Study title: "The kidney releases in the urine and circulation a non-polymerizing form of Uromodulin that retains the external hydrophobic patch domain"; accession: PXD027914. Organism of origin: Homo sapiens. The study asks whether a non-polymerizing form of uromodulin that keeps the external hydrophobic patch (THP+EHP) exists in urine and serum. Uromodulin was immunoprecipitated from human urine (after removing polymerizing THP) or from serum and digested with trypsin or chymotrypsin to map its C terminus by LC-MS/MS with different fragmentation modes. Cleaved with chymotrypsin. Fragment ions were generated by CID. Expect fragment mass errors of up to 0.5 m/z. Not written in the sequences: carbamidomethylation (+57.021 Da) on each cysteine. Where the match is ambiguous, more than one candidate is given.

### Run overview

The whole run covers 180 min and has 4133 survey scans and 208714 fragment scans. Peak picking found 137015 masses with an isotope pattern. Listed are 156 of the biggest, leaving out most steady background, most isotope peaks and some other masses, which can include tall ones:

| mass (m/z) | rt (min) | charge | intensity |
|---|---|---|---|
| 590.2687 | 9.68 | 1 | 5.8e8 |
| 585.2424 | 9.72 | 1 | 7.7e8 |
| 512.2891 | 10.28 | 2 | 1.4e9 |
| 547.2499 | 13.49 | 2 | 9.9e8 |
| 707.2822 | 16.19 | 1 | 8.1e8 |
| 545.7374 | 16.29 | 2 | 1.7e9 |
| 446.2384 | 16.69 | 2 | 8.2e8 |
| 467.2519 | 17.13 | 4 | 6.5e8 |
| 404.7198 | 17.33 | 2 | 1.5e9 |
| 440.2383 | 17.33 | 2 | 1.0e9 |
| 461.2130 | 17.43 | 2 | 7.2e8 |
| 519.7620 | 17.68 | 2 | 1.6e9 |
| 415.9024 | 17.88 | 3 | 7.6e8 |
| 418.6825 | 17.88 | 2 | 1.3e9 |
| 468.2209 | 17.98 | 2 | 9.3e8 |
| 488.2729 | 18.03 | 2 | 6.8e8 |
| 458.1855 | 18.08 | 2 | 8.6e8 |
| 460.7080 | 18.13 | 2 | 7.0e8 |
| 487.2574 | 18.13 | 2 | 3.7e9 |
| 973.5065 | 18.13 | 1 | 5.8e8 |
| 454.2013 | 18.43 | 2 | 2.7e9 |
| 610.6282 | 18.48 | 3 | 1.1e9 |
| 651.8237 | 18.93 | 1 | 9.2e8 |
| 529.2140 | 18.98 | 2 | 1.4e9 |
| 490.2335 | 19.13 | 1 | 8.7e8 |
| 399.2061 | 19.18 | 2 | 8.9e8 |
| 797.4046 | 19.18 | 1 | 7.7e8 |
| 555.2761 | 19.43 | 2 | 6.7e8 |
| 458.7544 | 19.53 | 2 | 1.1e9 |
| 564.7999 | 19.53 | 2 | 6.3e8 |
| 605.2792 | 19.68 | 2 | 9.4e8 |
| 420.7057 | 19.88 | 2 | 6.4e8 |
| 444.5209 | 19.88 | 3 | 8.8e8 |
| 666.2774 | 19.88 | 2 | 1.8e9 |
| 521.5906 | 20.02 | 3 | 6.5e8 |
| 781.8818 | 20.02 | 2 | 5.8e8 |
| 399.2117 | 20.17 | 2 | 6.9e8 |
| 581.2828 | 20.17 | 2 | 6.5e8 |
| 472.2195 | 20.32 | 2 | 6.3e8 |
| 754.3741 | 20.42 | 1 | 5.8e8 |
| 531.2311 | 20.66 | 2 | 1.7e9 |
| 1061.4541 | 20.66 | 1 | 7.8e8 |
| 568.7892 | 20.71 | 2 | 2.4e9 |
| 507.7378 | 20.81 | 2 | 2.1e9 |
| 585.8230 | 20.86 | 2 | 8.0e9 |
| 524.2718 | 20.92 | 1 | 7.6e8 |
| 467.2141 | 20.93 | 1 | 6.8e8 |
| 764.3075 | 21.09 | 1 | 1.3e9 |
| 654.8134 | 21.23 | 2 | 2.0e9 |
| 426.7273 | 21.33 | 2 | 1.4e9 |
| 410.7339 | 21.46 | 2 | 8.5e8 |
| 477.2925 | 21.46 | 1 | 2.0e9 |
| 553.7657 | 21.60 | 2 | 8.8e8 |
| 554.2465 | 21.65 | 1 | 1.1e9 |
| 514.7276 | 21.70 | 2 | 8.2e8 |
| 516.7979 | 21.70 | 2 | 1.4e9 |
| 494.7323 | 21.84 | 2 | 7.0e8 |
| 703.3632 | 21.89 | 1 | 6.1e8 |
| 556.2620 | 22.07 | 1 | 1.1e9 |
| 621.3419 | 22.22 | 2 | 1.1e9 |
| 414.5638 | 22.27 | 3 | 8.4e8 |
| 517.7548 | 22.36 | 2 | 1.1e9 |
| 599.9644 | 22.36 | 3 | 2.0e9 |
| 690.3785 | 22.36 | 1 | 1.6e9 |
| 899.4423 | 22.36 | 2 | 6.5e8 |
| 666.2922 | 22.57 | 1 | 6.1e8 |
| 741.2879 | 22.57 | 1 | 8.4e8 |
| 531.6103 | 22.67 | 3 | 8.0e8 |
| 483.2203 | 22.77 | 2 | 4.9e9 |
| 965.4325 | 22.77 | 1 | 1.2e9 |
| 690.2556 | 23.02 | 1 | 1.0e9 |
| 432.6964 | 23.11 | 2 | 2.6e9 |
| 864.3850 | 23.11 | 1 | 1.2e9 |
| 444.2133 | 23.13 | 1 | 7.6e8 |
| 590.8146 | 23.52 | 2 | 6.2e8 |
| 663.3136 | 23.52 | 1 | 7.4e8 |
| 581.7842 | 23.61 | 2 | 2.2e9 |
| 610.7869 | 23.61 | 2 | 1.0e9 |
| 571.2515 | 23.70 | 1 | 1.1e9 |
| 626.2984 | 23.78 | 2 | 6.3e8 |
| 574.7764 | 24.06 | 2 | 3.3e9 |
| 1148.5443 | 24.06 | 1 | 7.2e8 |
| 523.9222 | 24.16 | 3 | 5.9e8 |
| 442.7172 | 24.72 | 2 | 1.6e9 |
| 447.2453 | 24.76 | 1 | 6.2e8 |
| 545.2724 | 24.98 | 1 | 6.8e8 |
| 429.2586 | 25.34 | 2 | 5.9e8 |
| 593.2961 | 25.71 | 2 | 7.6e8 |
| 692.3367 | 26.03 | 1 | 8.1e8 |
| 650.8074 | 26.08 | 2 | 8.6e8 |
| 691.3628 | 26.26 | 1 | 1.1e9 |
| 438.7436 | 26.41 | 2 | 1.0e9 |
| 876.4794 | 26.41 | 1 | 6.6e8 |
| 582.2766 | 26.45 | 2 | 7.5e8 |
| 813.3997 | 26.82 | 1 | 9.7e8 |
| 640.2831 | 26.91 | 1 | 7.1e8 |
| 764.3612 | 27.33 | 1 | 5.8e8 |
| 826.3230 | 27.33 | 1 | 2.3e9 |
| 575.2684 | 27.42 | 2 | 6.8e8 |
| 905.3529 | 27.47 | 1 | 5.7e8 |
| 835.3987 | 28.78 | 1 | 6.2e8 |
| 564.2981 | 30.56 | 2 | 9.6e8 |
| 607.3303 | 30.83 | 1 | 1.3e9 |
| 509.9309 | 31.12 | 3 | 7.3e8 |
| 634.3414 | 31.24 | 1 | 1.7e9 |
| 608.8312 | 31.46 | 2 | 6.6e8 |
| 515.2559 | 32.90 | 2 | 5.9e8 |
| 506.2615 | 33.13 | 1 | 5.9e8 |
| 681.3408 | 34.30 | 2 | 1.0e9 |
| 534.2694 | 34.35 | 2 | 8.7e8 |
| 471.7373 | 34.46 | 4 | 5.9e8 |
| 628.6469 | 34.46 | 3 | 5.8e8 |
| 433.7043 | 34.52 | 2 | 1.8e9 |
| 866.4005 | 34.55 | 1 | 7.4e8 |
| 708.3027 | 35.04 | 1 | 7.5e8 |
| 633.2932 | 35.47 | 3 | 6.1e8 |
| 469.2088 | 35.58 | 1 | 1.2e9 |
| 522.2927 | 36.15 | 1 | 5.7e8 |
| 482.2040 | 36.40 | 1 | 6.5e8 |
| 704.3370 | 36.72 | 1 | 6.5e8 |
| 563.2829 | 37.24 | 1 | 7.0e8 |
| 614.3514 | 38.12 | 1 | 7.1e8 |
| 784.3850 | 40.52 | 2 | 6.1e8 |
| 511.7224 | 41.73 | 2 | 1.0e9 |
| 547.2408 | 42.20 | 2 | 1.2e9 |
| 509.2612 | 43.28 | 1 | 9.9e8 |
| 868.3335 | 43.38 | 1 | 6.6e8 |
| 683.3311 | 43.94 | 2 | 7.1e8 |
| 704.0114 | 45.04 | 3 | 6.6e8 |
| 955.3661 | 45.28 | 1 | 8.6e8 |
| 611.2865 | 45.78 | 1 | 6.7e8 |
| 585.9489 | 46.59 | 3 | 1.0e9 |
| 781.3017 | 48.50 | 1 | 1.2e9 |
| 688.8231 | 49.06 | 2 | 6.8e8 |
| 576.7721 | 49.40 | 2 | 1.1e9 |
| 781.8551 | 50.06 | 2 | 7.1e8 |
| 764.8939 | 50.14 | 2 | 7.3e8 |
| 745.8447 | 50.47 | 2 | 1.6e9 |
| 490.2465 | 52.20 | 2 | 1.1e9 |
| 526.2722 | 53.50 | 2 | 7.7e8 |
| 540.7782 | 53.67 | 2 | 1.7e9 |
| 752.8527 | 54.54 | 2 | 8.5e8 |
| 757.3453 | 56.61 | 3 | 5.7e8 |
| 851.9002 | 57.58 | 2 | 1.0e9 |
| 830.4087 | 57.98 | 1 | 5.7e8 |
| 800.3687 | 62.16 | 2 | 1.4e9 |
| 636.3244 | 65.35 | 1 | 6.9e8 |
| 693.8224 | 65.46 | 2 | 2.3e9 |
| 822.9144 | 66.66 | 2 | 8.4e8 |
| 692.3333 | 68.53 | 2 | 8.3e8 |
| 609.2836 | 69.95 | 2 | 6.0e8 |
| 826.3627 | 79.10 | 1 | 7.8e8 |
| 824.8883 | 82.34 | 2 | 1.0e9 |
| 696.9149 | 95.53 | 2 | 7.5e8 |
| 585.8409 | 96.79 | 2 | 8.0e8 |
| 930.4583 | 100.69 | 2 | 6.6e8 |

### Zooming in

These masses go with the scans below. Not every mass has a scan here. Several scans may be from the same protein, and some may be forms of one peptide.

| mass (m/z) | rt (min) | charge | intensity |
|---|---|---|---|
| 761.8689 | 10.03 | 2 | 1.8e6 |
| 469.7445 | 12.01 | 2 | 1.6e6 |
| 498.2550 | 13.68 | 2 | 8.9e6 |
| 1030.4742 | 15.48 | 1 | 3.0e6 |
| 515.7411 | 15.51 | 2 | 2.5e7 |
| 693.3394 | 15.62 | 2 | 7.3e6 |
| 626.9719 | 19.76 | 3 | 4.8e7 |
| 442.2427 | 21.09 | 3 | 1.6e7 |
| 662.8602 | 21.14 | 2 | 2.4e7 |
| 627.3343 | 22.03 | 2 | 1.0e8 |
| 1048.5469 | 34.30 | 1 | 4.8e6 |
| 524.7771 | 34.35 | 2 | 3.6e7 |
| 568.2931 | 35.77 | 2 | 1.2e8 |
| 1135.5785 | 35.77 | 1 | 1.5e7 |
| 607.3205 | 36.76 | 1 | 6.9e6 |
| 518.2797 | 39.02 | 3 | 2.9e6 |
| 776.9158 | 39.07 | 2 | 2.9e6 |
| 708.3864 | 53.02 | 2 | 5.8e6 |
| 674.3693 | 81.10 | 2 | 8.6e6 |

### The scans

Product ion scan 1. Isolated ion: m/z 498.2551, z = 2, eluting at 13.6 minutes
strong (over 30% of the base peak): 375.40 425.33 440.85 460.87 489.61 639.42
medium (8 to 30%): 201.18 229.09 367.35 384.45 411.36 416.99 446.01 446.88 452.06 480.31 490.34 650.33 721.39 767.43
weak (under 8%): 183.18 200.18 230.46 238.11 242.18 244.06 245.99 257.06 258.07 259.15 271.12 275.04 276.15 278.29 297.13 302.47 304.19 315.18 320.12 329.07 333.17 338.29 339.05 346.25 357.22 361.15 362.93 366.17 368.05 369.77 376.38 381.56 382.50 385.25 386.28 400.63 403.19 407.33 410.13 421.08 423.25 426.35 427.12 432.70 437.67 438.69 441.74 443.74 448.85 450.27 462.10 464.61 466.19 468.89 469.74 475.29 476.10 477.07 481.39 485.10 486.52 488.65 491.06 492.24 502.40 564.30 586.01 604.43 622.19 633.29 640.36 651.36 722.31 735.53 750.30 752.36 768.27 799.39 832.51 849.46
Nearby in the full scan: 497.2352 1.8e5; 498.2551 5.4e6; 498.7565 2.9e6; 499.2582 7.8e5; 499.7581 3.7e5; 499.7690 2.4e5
Possible peptides:
* DLQHRAQAG (99%)
Source protein: Basement membrane-specific heparan sulfate proteoglycan core protein (HSPG2, P98160)
Annotated peaks:
346.25: y4+
639.42: y6+
767.43: y7+
384.45: y7++
440.85: y8++
229.09: b2+
357.22: b3+
650.33: b5+
721.39: b6+
849.46: b7+
425.33: b7++
460.87: b8++
201.18: a2+
489.61: prec-H2O++
640.36: y6+ M+1
651.36: b5+ M+1
722.31: b6+ M+1
768.27: y7+ M+1

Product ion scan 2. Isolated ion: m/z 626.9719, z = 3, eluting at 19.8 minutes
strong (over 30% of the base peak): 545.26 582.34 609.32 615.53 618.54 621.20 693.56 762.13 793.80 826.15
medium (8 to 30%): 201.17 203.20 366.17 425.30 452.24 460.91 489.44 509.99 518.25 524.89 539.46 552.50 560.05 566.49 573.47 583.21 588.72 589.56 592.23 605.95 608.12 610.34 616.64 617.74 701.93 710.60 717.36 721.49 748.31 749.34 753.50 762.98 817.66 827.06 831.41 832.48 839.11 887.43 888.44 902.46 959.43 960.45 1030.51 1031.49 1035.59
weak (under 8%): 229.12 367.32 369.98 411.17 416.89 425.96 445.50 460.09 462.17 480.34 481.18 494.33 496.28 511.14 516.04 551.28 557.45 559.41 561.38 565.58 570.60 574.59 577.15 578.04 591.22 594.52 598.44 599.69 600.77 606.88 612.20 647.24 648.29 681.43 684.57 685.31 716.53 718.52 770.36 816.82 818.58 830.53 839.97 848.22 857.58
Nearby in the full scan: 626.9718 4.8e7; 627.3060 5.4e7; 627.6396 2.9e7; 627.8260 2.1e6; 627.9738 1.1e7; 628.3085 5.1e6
Compared with scan 1, the neutral mass is about 883.40 Da heavier. The peaks in common include that scan's b2+, b6+, b7++ and b8++. Shifted by that mass, divided by the ion's charge: that scan's y7++ to 826.15 (y15++ here).
Possible peptides:
* DLQHRAQAGANTRPCPS (99%)
Source protein: Basement membrane-specific heparan sulfate proteoglycan core protein (HSPG2, P98160)
Annotated peaks:
203.20: y2+
460.09: y4+
717.36: y6+
831.41: y7+
902.46: y8+
959.43: y9+
1030.51: y10+
615.53: y12++
693.56: y13++
762.13: y14++
826.15: y15++
229.12: b2+
494.33: b4+
721.49: b6+
425.30: b7++
460.91: b8++
489.44: b9++
524.89: b10++
710.60: b13++
839.11: b15++
887.43: b16++
592.23: b16+++
201.17: a2+
621.20: prec-H2O+++
718.52: y6+ M+1
960.45: y9+ M+1
1031.49: y10+ M+1

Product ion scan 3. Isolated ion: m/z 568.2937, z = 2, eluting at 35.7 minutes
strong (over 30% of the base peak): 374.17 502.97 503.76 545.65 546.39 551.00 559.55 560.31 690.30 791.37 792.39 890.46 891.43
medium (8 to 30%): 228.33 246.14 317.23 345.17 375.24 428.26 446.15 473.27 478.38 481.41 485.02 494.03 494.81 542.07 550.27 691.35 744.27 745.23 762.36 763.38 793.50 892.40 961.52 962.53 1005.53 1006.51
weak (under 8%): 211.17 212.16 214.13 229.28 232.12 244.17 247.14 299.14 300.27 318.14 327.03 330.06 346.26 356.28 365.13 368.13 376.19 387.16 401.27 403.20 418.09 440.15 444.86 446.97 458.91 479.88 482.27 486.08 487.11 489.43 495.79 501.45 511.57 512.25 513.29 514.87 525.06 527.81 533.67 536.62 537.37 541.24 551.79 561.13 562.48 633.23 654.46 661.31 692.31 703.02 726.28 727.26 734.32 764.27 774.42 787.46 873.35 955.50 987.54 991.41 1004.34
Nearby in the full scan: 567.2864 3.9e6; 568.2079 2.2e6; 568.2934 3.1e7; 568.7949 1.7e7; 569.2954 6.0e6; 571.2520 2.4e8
Possible peptides:
* SSGITGCVKNL (99%)
Source protein: Basement membrane-specific heparan sulfate proteoglycan core protein (HSPG2, P98160)
Annotated peaks:
246.14: y2+
374.17: y3+
473.27: y4+
633.23: y5+
690.30: y6+
791.37: y7+
961.52: y9+
481.41: y9++
232.12: b3+
345.17: b4+
446.15: b5+
762.36: b8+
890.46: b9+
214.13: b3-H2O+
327.03: b4-H2O+
428.26: b5-H2O+
744.27: b8-H2O+
873.35: b9-NH3+
734.32: a8+
317.23: y5++ or a4+
559.55: prec-H2O++
375.24: y3+ M+1
691.35: y6+ M+1
763.38: b8+ M+1
962.53: y9+ M+1

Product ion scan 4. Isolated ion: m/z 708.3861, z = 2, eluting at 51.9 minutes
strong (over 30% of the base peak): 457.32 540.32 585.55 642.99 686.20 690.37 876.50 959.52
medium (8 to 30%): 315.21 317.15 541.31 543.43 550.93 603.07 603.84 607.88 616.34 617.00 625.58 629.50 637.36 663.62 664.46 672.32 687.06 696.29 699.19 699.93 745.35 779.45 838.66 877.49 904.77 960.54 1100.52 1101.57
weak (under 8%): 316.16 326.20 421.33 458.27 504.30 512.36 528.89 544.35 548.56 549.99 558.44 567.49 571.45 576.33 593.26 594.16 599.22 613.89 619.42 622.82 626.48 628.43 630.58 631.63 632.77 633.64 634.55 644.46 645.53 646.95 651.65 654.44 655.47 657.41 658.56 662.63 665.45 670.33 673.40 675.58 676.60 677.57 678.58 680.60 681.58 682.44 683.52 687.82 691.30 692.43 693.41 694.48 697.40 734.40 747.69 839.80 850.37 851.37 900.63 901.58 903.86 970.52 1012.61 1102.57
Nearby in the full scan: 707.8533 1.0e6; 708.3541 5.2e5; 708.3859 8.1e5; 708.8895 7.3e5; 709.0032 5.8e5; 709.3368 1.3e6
Possible peptides:
* SARPGAPPPQPLDL (99%)
Source protein: Basement membrane-specific heparan sulfate proteoglycan core protein (HSPG2, P98160)
Annotated peaks:
457.32: y4+
682.44: y6+
779.45: y7+
876.50: y8+
1101.57: y11+
629.50: y12++
315.21: b3+
540.32: b6+
637.36: b7+
734.40: b8+
959.52: b10+
642.99: b13++
619.42: b7-H2O+
512.36: a6+
585.55: b12++ or y5+
458.27: y4+ M+1
541.31: b6+ M+1
683.52: y6+ M+1
877.49: y8+ M+1
960.54: b10+ M+1
1102.57: y11+ M+1

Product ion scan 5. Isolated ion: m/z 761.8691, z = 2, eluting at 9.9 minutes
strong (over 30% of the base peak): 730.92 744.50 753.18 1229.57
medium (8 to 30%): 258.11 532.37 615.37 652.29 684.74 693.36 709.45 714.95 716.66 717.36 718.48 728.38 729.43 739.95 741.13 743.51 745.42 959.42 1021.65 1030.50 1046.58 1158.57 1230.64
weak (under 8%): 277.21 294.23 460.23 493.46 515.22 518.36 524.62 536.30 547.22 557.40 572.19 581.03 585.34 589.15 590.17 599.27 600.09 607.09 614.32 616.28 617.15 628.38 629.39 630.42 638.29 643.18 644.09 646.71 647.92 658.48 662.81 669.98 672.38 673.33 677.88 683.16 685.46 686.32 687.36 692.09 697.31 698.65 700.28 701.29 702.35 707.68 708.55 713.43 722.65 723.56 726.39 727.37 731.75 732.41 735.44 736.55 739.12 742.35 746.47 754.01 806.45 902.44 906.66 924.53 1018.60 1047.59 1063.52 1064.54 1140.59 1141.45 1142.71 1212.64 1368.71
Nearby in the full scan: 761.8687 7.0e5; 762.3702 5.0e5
Compared with scan 2, the neutral mass is about 356.17 Da lighter. Recurring here: that scan's y4+, y6+, y8+, y9+, y10+, y12++ and y13++. Shifted by that mass, divided by the ion's charge: scan 2's b13++ to 532.37 (b10++ here), b16++ to 709.45 (b13++ here).
Possible peptides:
* HRAQAGANTRPCPS (99%)
Source protein: Basement membrane-specific heparan sulfate proteoglycan core protein (HSPG2, P98160)
Annotated peaks:
460.23: y4+
616.28: y5+
717.36: y6+
902.44: y8+
959.42: y9+
1030.50: y10+
1158.57: y11+
1229.57: y12+
615.37: y12++
693.36: y13++
294.23: b2+
806.45: b8+
1063.52: b10+
532.37: b10++
709.45: b13++
599.27: y5-NH3+
1140.59: y11-H2O+
1212.64: y12-NH3+
1368.71: y13-NH3+
277.21: b2-NH3+
547.22: b5-NH3+
1046.58: b10-NH3+
1142.71: b11-H2O+
536.30: a5+
753.18: prec-H2O++
1047.59: b10-NH3+ M+1
1064.54: b10+ M+1
1230.64: y12+ M+1

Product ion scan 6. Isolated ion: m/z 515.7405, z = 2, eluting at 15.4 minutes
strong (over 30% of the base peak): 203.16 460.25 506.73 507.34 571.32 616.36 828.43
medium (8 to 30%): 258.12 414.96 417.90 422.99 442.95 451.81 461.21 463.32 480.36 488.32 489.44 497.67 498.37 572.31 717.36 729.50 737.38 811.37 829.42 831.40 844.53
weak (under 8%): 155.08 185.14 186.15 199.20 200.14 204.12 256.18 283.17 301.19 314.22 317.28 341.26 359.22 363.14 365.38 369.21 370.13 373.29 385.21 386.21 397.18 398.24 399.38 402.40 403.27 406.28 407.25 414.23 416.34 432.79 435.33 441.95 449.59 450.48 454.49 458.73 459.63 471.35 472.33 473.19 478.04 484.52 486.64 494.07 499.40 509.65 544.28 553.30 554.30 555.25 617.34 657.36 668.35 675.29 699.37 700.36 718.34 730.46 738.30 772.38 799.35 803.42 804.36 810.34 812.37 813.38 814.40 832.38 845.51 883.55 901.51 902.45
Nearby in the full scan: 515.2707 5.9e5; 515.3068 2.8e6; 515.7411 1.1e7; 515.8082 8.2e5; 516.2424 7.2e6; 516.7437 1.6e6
Against scan 5, this peptide measures about 492.26 Da lighter. Recurring here: that scan's y4+, y5+ and y6+. Moved by the same mass, divided by the ion's charge: scan 5's b8+ to 314.22 (b4+ here), b10+ to 571.32 (b6+ here), b13++ to 463.32 (b9++ here).
Possible peptides:
* AGANTRPCPS (99%)
Source protein: Basement membrane-specific heparan sulfate proteoglycan core protein (HSPG2, P98160)
Annotated peaks:
203.16: y2+
363.14: y3+
460.25: y4+
616.36: y5+
717.36: y6+
831.40: y7+
451.81: y8++
480.36: y9++
200.14: b3+
314.22: b4+
571.32: b6+
668.35: b7+
828.43: b8+
414.96: b8++
463.32: b9++
185.14: y2-H2O+
699.37: y6-H2O+
700.36: y6-NH3+
442.95: y8-H2O++
397.18: b5-H2O+
553.30: b6-H2O+
554.30: b6-NH3+
811.37: b8-NH3+
506.73: prec-H2O++
461.21: y4+ M+1
555.25: b6-NH3+ M+1
572.31: b6+ M+1
617.34: y5+ M+1
718.34: y6+ M+1
812.37: b8-NH3+ M+1
829.42: b8+ M+1
832.38: y7+ M+1

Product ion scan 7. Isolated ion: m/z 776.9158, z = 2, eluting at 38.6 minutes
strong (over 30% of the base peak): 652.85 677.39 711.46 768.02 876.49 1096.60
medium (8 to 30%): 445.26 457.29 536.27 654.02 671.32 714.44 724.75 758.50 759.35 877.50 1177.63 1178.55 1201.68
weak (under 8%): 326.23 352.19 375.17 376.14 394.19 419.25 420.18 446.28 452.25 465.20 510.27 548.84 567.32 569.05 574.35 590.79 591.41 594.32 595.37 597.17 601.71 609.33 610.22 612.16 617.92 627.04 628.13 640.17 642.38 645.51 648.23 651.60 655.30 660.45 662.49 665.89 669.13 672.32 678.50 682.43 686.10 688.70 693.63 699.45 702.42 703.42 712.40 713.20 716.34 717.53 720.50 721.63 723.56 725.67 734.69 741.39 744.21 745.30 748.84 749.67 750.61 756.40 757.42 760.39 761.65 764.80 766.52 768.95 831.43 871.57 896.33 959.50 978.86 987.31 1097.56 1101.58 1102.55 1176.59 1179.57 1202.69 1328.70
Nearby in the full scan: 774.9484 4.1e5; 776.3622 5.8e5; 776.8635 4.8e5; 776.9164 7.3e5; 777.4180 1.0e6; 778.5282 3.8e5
Against scan 4, this peptide measures about 137.06 Da heavier. Recurring here: that scan's y4+, y6+, y8+ and y11+. Shifted by that mass, divided by the ion's charge: that scan's b3+ to 452.25 (b4+ here), b6+ to 677.39 (b7+ here), b8+ to 871.57 (b9+ here), b10+ to 1096.60 (b11+ here), b13++ to 711.46 (b14++ here).
Possible peptides:
* HSARPGAPPPQPLDL (99%)
Source protein: Basement membrane-specific heparan sulfate proteoglycan core protein (HSPG2, P98160)
Annotated peaks:
457.29: y4+
682.43: y6+
876.49: y8+
1101.58: y11+
1328.70: y13+
452.25: b4+
677.39: b7+
871.57: b9+
1096.60: b11+
711.46: b14++
567.32: y5-H2O+
756.40: b8-H2O+
757.42: b8-NH3+
1176.59: b12-NH3+
768.02: prec-H2O++
678.50: b7+ M+1
877.50: y8+ M+1
1097.56: b11+ M+1
1102.55: y11+ M+1

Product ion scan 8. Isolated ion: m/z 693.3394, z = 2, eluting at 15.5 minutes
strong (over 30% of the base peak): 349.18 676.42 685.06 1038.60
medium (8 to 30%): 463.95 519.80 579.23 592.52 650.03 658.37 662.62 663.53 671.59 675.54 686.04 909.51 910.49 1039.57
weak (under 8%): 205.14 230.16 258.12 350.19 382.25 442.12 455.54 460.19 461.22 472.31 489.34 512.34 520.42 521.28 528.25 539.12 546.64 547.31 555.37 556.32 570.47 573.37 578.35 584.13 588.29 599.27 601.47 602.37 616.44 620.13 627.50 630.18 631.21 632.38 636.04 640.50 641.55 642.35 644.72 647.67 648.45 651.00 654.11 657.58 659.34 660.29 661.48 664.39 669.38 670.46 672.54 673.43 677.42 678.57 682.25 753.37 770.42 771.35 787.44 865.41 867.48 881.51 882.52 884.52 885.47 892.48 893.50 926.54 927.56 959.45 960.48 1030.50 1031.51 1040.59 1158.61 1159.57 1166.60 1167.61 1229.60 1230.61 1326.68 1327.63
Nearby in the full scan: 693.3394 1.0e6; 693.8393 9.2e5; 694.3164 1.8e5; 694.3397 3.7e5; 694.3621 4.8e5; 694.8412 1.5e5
Against scan 5, the neutral mass is about 137.06 Da lighter. Shared peaks include that scan's y4+, y5+, y9+, y10+, y11+ and y12+. Moved by the same mass, divided by the ion's charge: scan 5's b8+ to 669.38 (b7+ here), b10+ to 926.54 (b9+ here), b10++ to 463.95 (b9++ here).
Possible peptides:
* RAQAGANTRPCPS (99%)
Source protein: Basement membrane-specific heparan sulfate proteoglycan core protein (HSPG2, P98160)
Annotated peaks:
460.19: y4+
616.44: y5+
959.45: y9+
1030.50: y10+
1158.61: y11+
1229.60: y12+
555.37: b6+
669.38: b7+
770.42: b8+
926.54: b9+
463.95: b9++
592.52: b11++
599.27: y5-NH3+
909.51: b9-NH3+
1166.60: b11-NH3+
556.32: b6+ M+1
771.35: b8+ M+1
910.49: b9-NH3+ M+1
960.48: y9+ M+1
1167.61: b11-NH3+ M+1

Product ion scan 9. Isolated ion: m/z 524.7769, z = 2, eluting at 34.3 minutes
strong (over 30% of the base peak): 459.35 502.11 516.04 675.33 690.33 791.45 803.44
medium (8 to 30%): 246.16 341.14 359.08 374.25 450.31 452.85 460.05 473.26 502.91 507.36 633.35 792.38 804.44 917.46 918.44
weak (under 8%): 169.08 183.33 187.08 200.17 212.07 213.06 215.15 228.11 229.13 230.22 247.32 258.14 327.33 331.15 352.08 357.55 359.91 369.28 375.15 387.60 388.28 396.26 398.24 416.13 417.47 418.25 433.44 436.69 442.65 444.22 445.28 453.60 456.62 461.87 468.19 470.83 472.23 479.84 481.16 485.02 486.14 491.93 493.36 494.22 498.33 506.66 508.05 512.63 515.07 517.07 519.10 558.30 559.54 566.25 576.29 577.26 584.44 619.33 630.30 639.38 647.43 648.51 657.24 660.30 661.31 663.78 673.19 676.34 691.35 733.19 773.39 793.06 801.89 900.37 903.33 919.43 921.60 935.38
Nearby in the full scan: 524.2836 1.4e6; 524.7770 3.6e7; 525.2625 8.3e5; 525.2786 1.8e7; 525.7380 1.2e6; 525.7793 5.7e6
Against scan 3, the neutral mass is about 87.03 Da lighter. Shared peaks include scan 3's y2+, y3+, y4+, y5+, y6+ and y7+. Shifted by that mass: scan 3's b4+ to 258.14 (b3+ here), b5+ to 359.08 (b4+ here), b8+ to 675.33 (b7+ here), b9+ to 803.44 (b8+ here).
Possible peptides:
* SGITGCVKNL (99%)
Source protein: Basement membrane-specific heparan sulfate proteoglycan core protein (HSPG2, P98160)
Annotated peaks:
246.16: y2+
374.25: y3+
473.26: y4+
633.35: y5+
690.33: y6+
791.45: y7+
396.26: y7++
452.85: y8++
258.14: b3+
359.08: b4+
416.13: b5+
576.29: b6+
675.33: b7+
803.44: b8+
917.46: b9+
459.35: b9++
228.11: y2-H2O+
229.13: y2-NH3+
773.39: y7-H2O+
341.14: b4-H2O+
558.30: b6-H2O+
657.24: b7-H2O+
900.37: b9-NH3+
331.15: a4+
516.04: prec-H2O++
359.91: b4+ M+1
375.15: y3+ M+1
577.26: b6+ M+1
676.34: b7+ M+1
691.35: y6+ M+1
792.38: y7+ M+1
804.44: b8+ M+1

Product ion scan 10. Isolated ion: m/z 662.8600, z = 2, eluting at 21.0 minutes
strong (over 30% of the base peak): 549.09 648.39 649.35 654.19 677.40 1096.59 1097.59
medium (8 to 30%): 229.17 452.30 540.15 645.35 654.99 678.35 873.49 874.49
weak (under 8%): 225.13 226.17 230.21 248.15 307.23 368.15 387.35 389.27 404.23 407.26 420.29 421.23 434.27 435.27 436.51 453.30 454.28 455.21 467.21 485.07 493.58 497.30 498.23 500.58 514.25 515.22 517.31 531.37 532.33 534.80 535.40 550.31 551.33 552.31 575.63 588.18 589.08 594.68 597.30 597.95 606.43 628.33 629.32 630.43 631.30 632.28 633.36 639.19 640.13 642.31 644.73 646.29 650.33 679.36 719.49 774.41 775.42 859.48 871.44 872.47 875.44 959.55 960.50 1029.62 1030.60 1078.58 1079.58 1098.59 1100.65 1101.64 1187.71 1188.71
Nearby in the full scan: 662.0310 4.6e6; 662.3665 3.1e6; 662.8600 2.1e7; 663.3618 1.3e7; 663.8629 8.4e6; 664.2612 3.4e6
Relative to scan 7, this peptide measures about 228.11 Da lighter. Recurring here: scan 7's b4+, b7+, b9+ and b11+. Shifted by that mass: that scan's y4+ to 229.17 (y2+ here), y6+ to 454.28 (y4+ here), y8+ to 648.39 (y6+ here), y11+ to 873.49 (y9+ here), y13+ to 1100.65 (y11+ here).
Possible peptides:
* HSARPGAPPPQPL (99%)
Source protein: Basement membrane-specific heparan sulfate proteoglycan core protein (HSPG2, P98160)
Annotated peaks:
229.17: y2+
454.28: y4+
551.33: y5+
648.39: y6+
873.49: y9+
1029.62: y10+
1100.65: y11+
1187.71: y12+
225.13: b2+
452.30: b4+
606.43: b6+
677.40: b7+
774.41: b8+
871.44: b9+
1096.59: b11+
549.09: b11++
532.33: b5-NH3+
654.19: prec-H2O++
453.30: b4+ M+1
552.31: y5+ M+1
678.35: b7+ M+1
775.42: b8+ M+1
874.49: y9+ M+1
1030.60: y10+ M+1

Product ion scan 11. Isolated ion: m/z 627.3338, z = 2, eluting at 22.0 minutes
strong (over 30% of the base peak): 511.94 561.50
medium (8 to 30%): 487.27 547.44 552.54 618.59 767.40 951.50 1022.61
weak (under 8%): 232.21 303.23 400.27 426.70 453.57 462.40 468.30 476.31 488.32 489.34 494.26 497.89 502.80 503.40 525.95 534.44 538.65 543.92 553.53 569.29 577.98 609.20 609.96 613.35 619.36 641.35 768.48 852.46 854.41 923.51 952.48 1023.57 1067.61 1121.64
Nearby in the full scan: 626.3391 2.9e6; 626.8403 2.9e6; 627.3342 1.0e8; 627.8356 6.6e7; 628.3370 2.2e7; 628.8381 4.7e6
Possible peptides:
* VSGRSPGPNVAVN (99%)
Source protein: Basement membrane-specific heparan sulfate proteoglycan core protein (HSPG2, P98160)
Annotated peaks:
232.21: y2+
303.23: y3+
767.40: y8+
854.41: y9+
534.44: y11++
577.98: y12++
400.27: b4+
487.27: b5+
641.35: b7+
852.46: b9+
951.50: b10+
476.31: b10++
1022.61: b11+
511.94: b11++
1121.64: b12+
561.50: b12++
552.54: b12-H2O++
618.59: prec-H2O++
488.32: b5+ M+1
768.48: y8+ M+1
952.48: b10+ M+1
1023.57: b11+ M+1

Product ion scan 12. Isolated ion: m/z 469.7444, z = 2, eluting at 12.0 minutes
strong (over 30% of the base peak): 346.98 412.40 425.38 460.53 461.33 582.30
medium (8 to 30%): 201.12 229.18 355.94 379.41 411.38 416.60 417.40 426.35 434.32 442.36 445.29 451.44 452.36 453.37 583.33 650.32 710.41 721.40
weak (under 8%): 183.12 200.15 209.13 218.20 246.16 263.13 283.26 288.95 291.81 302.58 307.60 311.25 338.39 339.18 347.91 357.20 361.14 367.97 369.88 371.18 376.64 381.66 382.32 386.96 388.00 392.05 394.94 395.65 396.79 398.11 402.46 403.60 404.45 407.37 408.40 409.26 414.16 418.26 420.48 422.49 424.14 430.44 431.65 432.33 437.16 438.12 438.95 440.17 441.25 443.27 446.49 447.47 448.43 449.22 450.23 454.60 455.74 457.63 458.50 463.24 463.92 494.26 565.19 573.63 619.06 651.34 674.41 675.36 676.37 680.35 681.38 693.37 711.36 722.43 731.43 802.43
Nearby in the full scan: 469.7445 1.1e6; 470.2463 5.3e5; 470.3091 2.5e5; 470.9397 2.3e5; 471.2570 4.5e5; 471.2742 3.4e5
Against scan 1, the neutral mass is about 57.02 Da lighter. Shared peaks include scan 1's b2+, b3+, b5+, b6+ and b7++. Shifted by that mass, divided by the ion's charge: that scan's y6+ to 582.30 (y5+ here), y7+ to 710.41 (y6+ here), y7++ to 355.94 (y6++ here), y8++ to 412.40 (y7++ here).
Possible peptides:
* DLQHRAQA (99%)
Source protein: Basement membrane-specific heparan sulfate proteoglycan core protein (HSPG2, P98160)
Annotated peaks:
218.20: y2+
445.29: y4+
582.30: y5+
710.41: y6+
355.94: y6++
412.40: y7++
229.18: b2+
357.20: b3+
494.26: b4+
650.32: b5+
721.40: b6+
425.38: b7++
200.15: y2-H2O+
201.12: a2+ or y2-NH3+
460.53: prec-H2O++
583.33: y5+ M+1
651.34: b5+ M+1
711.36: y6+ M+1
722.43: b6+ M+1

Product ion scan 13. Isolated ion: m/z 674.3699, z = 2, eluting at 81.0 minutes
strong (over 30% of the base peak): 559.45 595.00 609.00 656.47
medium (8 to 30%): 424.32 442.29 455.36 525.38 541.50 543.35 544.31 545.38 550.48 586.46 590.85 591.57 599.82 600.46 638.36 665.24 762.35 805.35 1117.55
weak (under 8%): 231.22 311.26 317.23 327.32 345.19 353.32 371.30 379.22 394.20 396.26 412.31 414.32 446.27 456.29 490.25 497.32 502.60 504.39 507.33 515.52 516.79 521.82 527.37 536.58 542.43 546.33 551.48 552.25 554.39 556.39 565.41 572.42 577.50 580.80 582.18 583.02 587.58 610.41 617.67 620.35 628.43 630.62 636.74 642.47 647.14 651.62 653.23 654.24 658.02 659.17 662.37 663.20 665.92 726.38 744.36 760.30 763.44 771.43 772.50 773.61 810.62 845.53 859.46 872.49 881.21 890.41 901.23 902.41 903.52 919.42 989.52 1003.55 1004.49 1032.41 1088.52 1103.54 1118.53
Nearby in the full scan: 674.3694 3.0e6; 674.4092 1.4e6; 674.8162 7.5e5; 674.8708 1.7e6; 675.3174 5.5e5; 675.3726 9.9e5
Against scan 3, the neutral mass is about 212.15 Da heavier. Recurring here: scan 3's b4+, b5+, b8+ and b9+. Shifted by that mass: that scan's y3+ to 586.46 (y5+ here), y5+ to 845.53 (y7+ here), y6+ to 902.41 (y8+ here), y7+ to 1003.55 (y9+ here).
Possible peptides:
* SSGITGCVKNLVL (99%)
Source protein: Basement membrane-specific heparan sulfate proteoglycan core protein (HSPG2, P98160)
Annotated peaks:
231.22: y2+
586.46: y5+
845.53: y7+
902.41: y8+
1003.55: y9+
345.19: b4+
446.27: b5+
762.35: b8+
890.41: b9+
1117.55: b11+
609.00: b12++
744.36: b8-H2O+
872.49: b9-H2O+
317.23: a4+
665.24: prec-H2O++
763.44: b8+ M+1
903.52: y8+ M+1
1118.53: b11+ M+1

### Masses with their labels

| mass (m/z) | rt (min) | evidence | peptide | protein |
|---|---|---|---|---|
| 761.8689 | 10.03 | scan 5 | HRAQAGANTRPCPS | HSPG2 |
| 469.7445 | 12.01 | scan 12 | DLQHRAQA | HSPG2 |
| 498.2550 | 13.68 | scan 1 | DLQHRAQAG | HSPG2 |
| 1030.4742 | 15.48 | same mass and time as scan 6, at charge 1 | AGANTRPCPS | HSPG2 |
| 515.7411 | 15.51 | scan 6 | AGANTRPCPS | HSPG2 |
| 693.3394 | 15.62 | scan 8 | RAQAGANTRPCPS | HSPG2 |
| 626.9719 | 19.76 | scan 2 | DLQHRAQAGANTRPCPS | HSPG2 |
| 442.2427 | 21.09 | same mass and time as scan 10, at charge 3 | HSARPGAPPPQPL | HSPG2 |
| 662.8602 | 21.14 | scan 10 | HSARPGAPPPQPL | HSPG2 |
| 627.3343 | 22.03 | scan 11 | VSGRSPGPNVAVN | HSPG2 |
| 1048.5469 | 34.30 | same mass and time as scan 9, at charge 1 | SGITGCVKNL | HSPG2 |
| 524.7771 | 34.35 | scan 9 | SGITGCVKNL | HSPG2 |
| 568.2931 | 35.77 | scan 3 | SSGITGCVKNL | HSPG2 |
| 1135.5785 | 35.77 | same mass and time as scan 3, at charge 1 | SSGITGCVKNL | HSPG2 |
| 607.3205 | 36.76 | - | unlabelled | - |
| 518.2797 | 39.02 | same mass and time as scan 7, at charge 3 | HSARPGAPPPQPLDL | HSPG2 |
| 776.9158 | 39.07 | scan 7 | HSARPGAPPPQPLDL | HSPG2 |
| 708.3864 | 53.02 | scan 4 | SARPGAPPPQPLDL | HSPG2 |
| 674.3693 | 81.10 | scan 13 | SSGITGCVKNLVL | HSPG2 |

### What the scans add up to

- Scans 1, 2, 3, 4, 5, 6, 7, 8, 9, 10, 11, 12 and 13: 13 peptides of Basement membrane-specific heparan sulfate proteoglycan core protein (HSPG2, P98160). These scans cover residues 4315-4327 and 4349-4391 of its 4391 residues.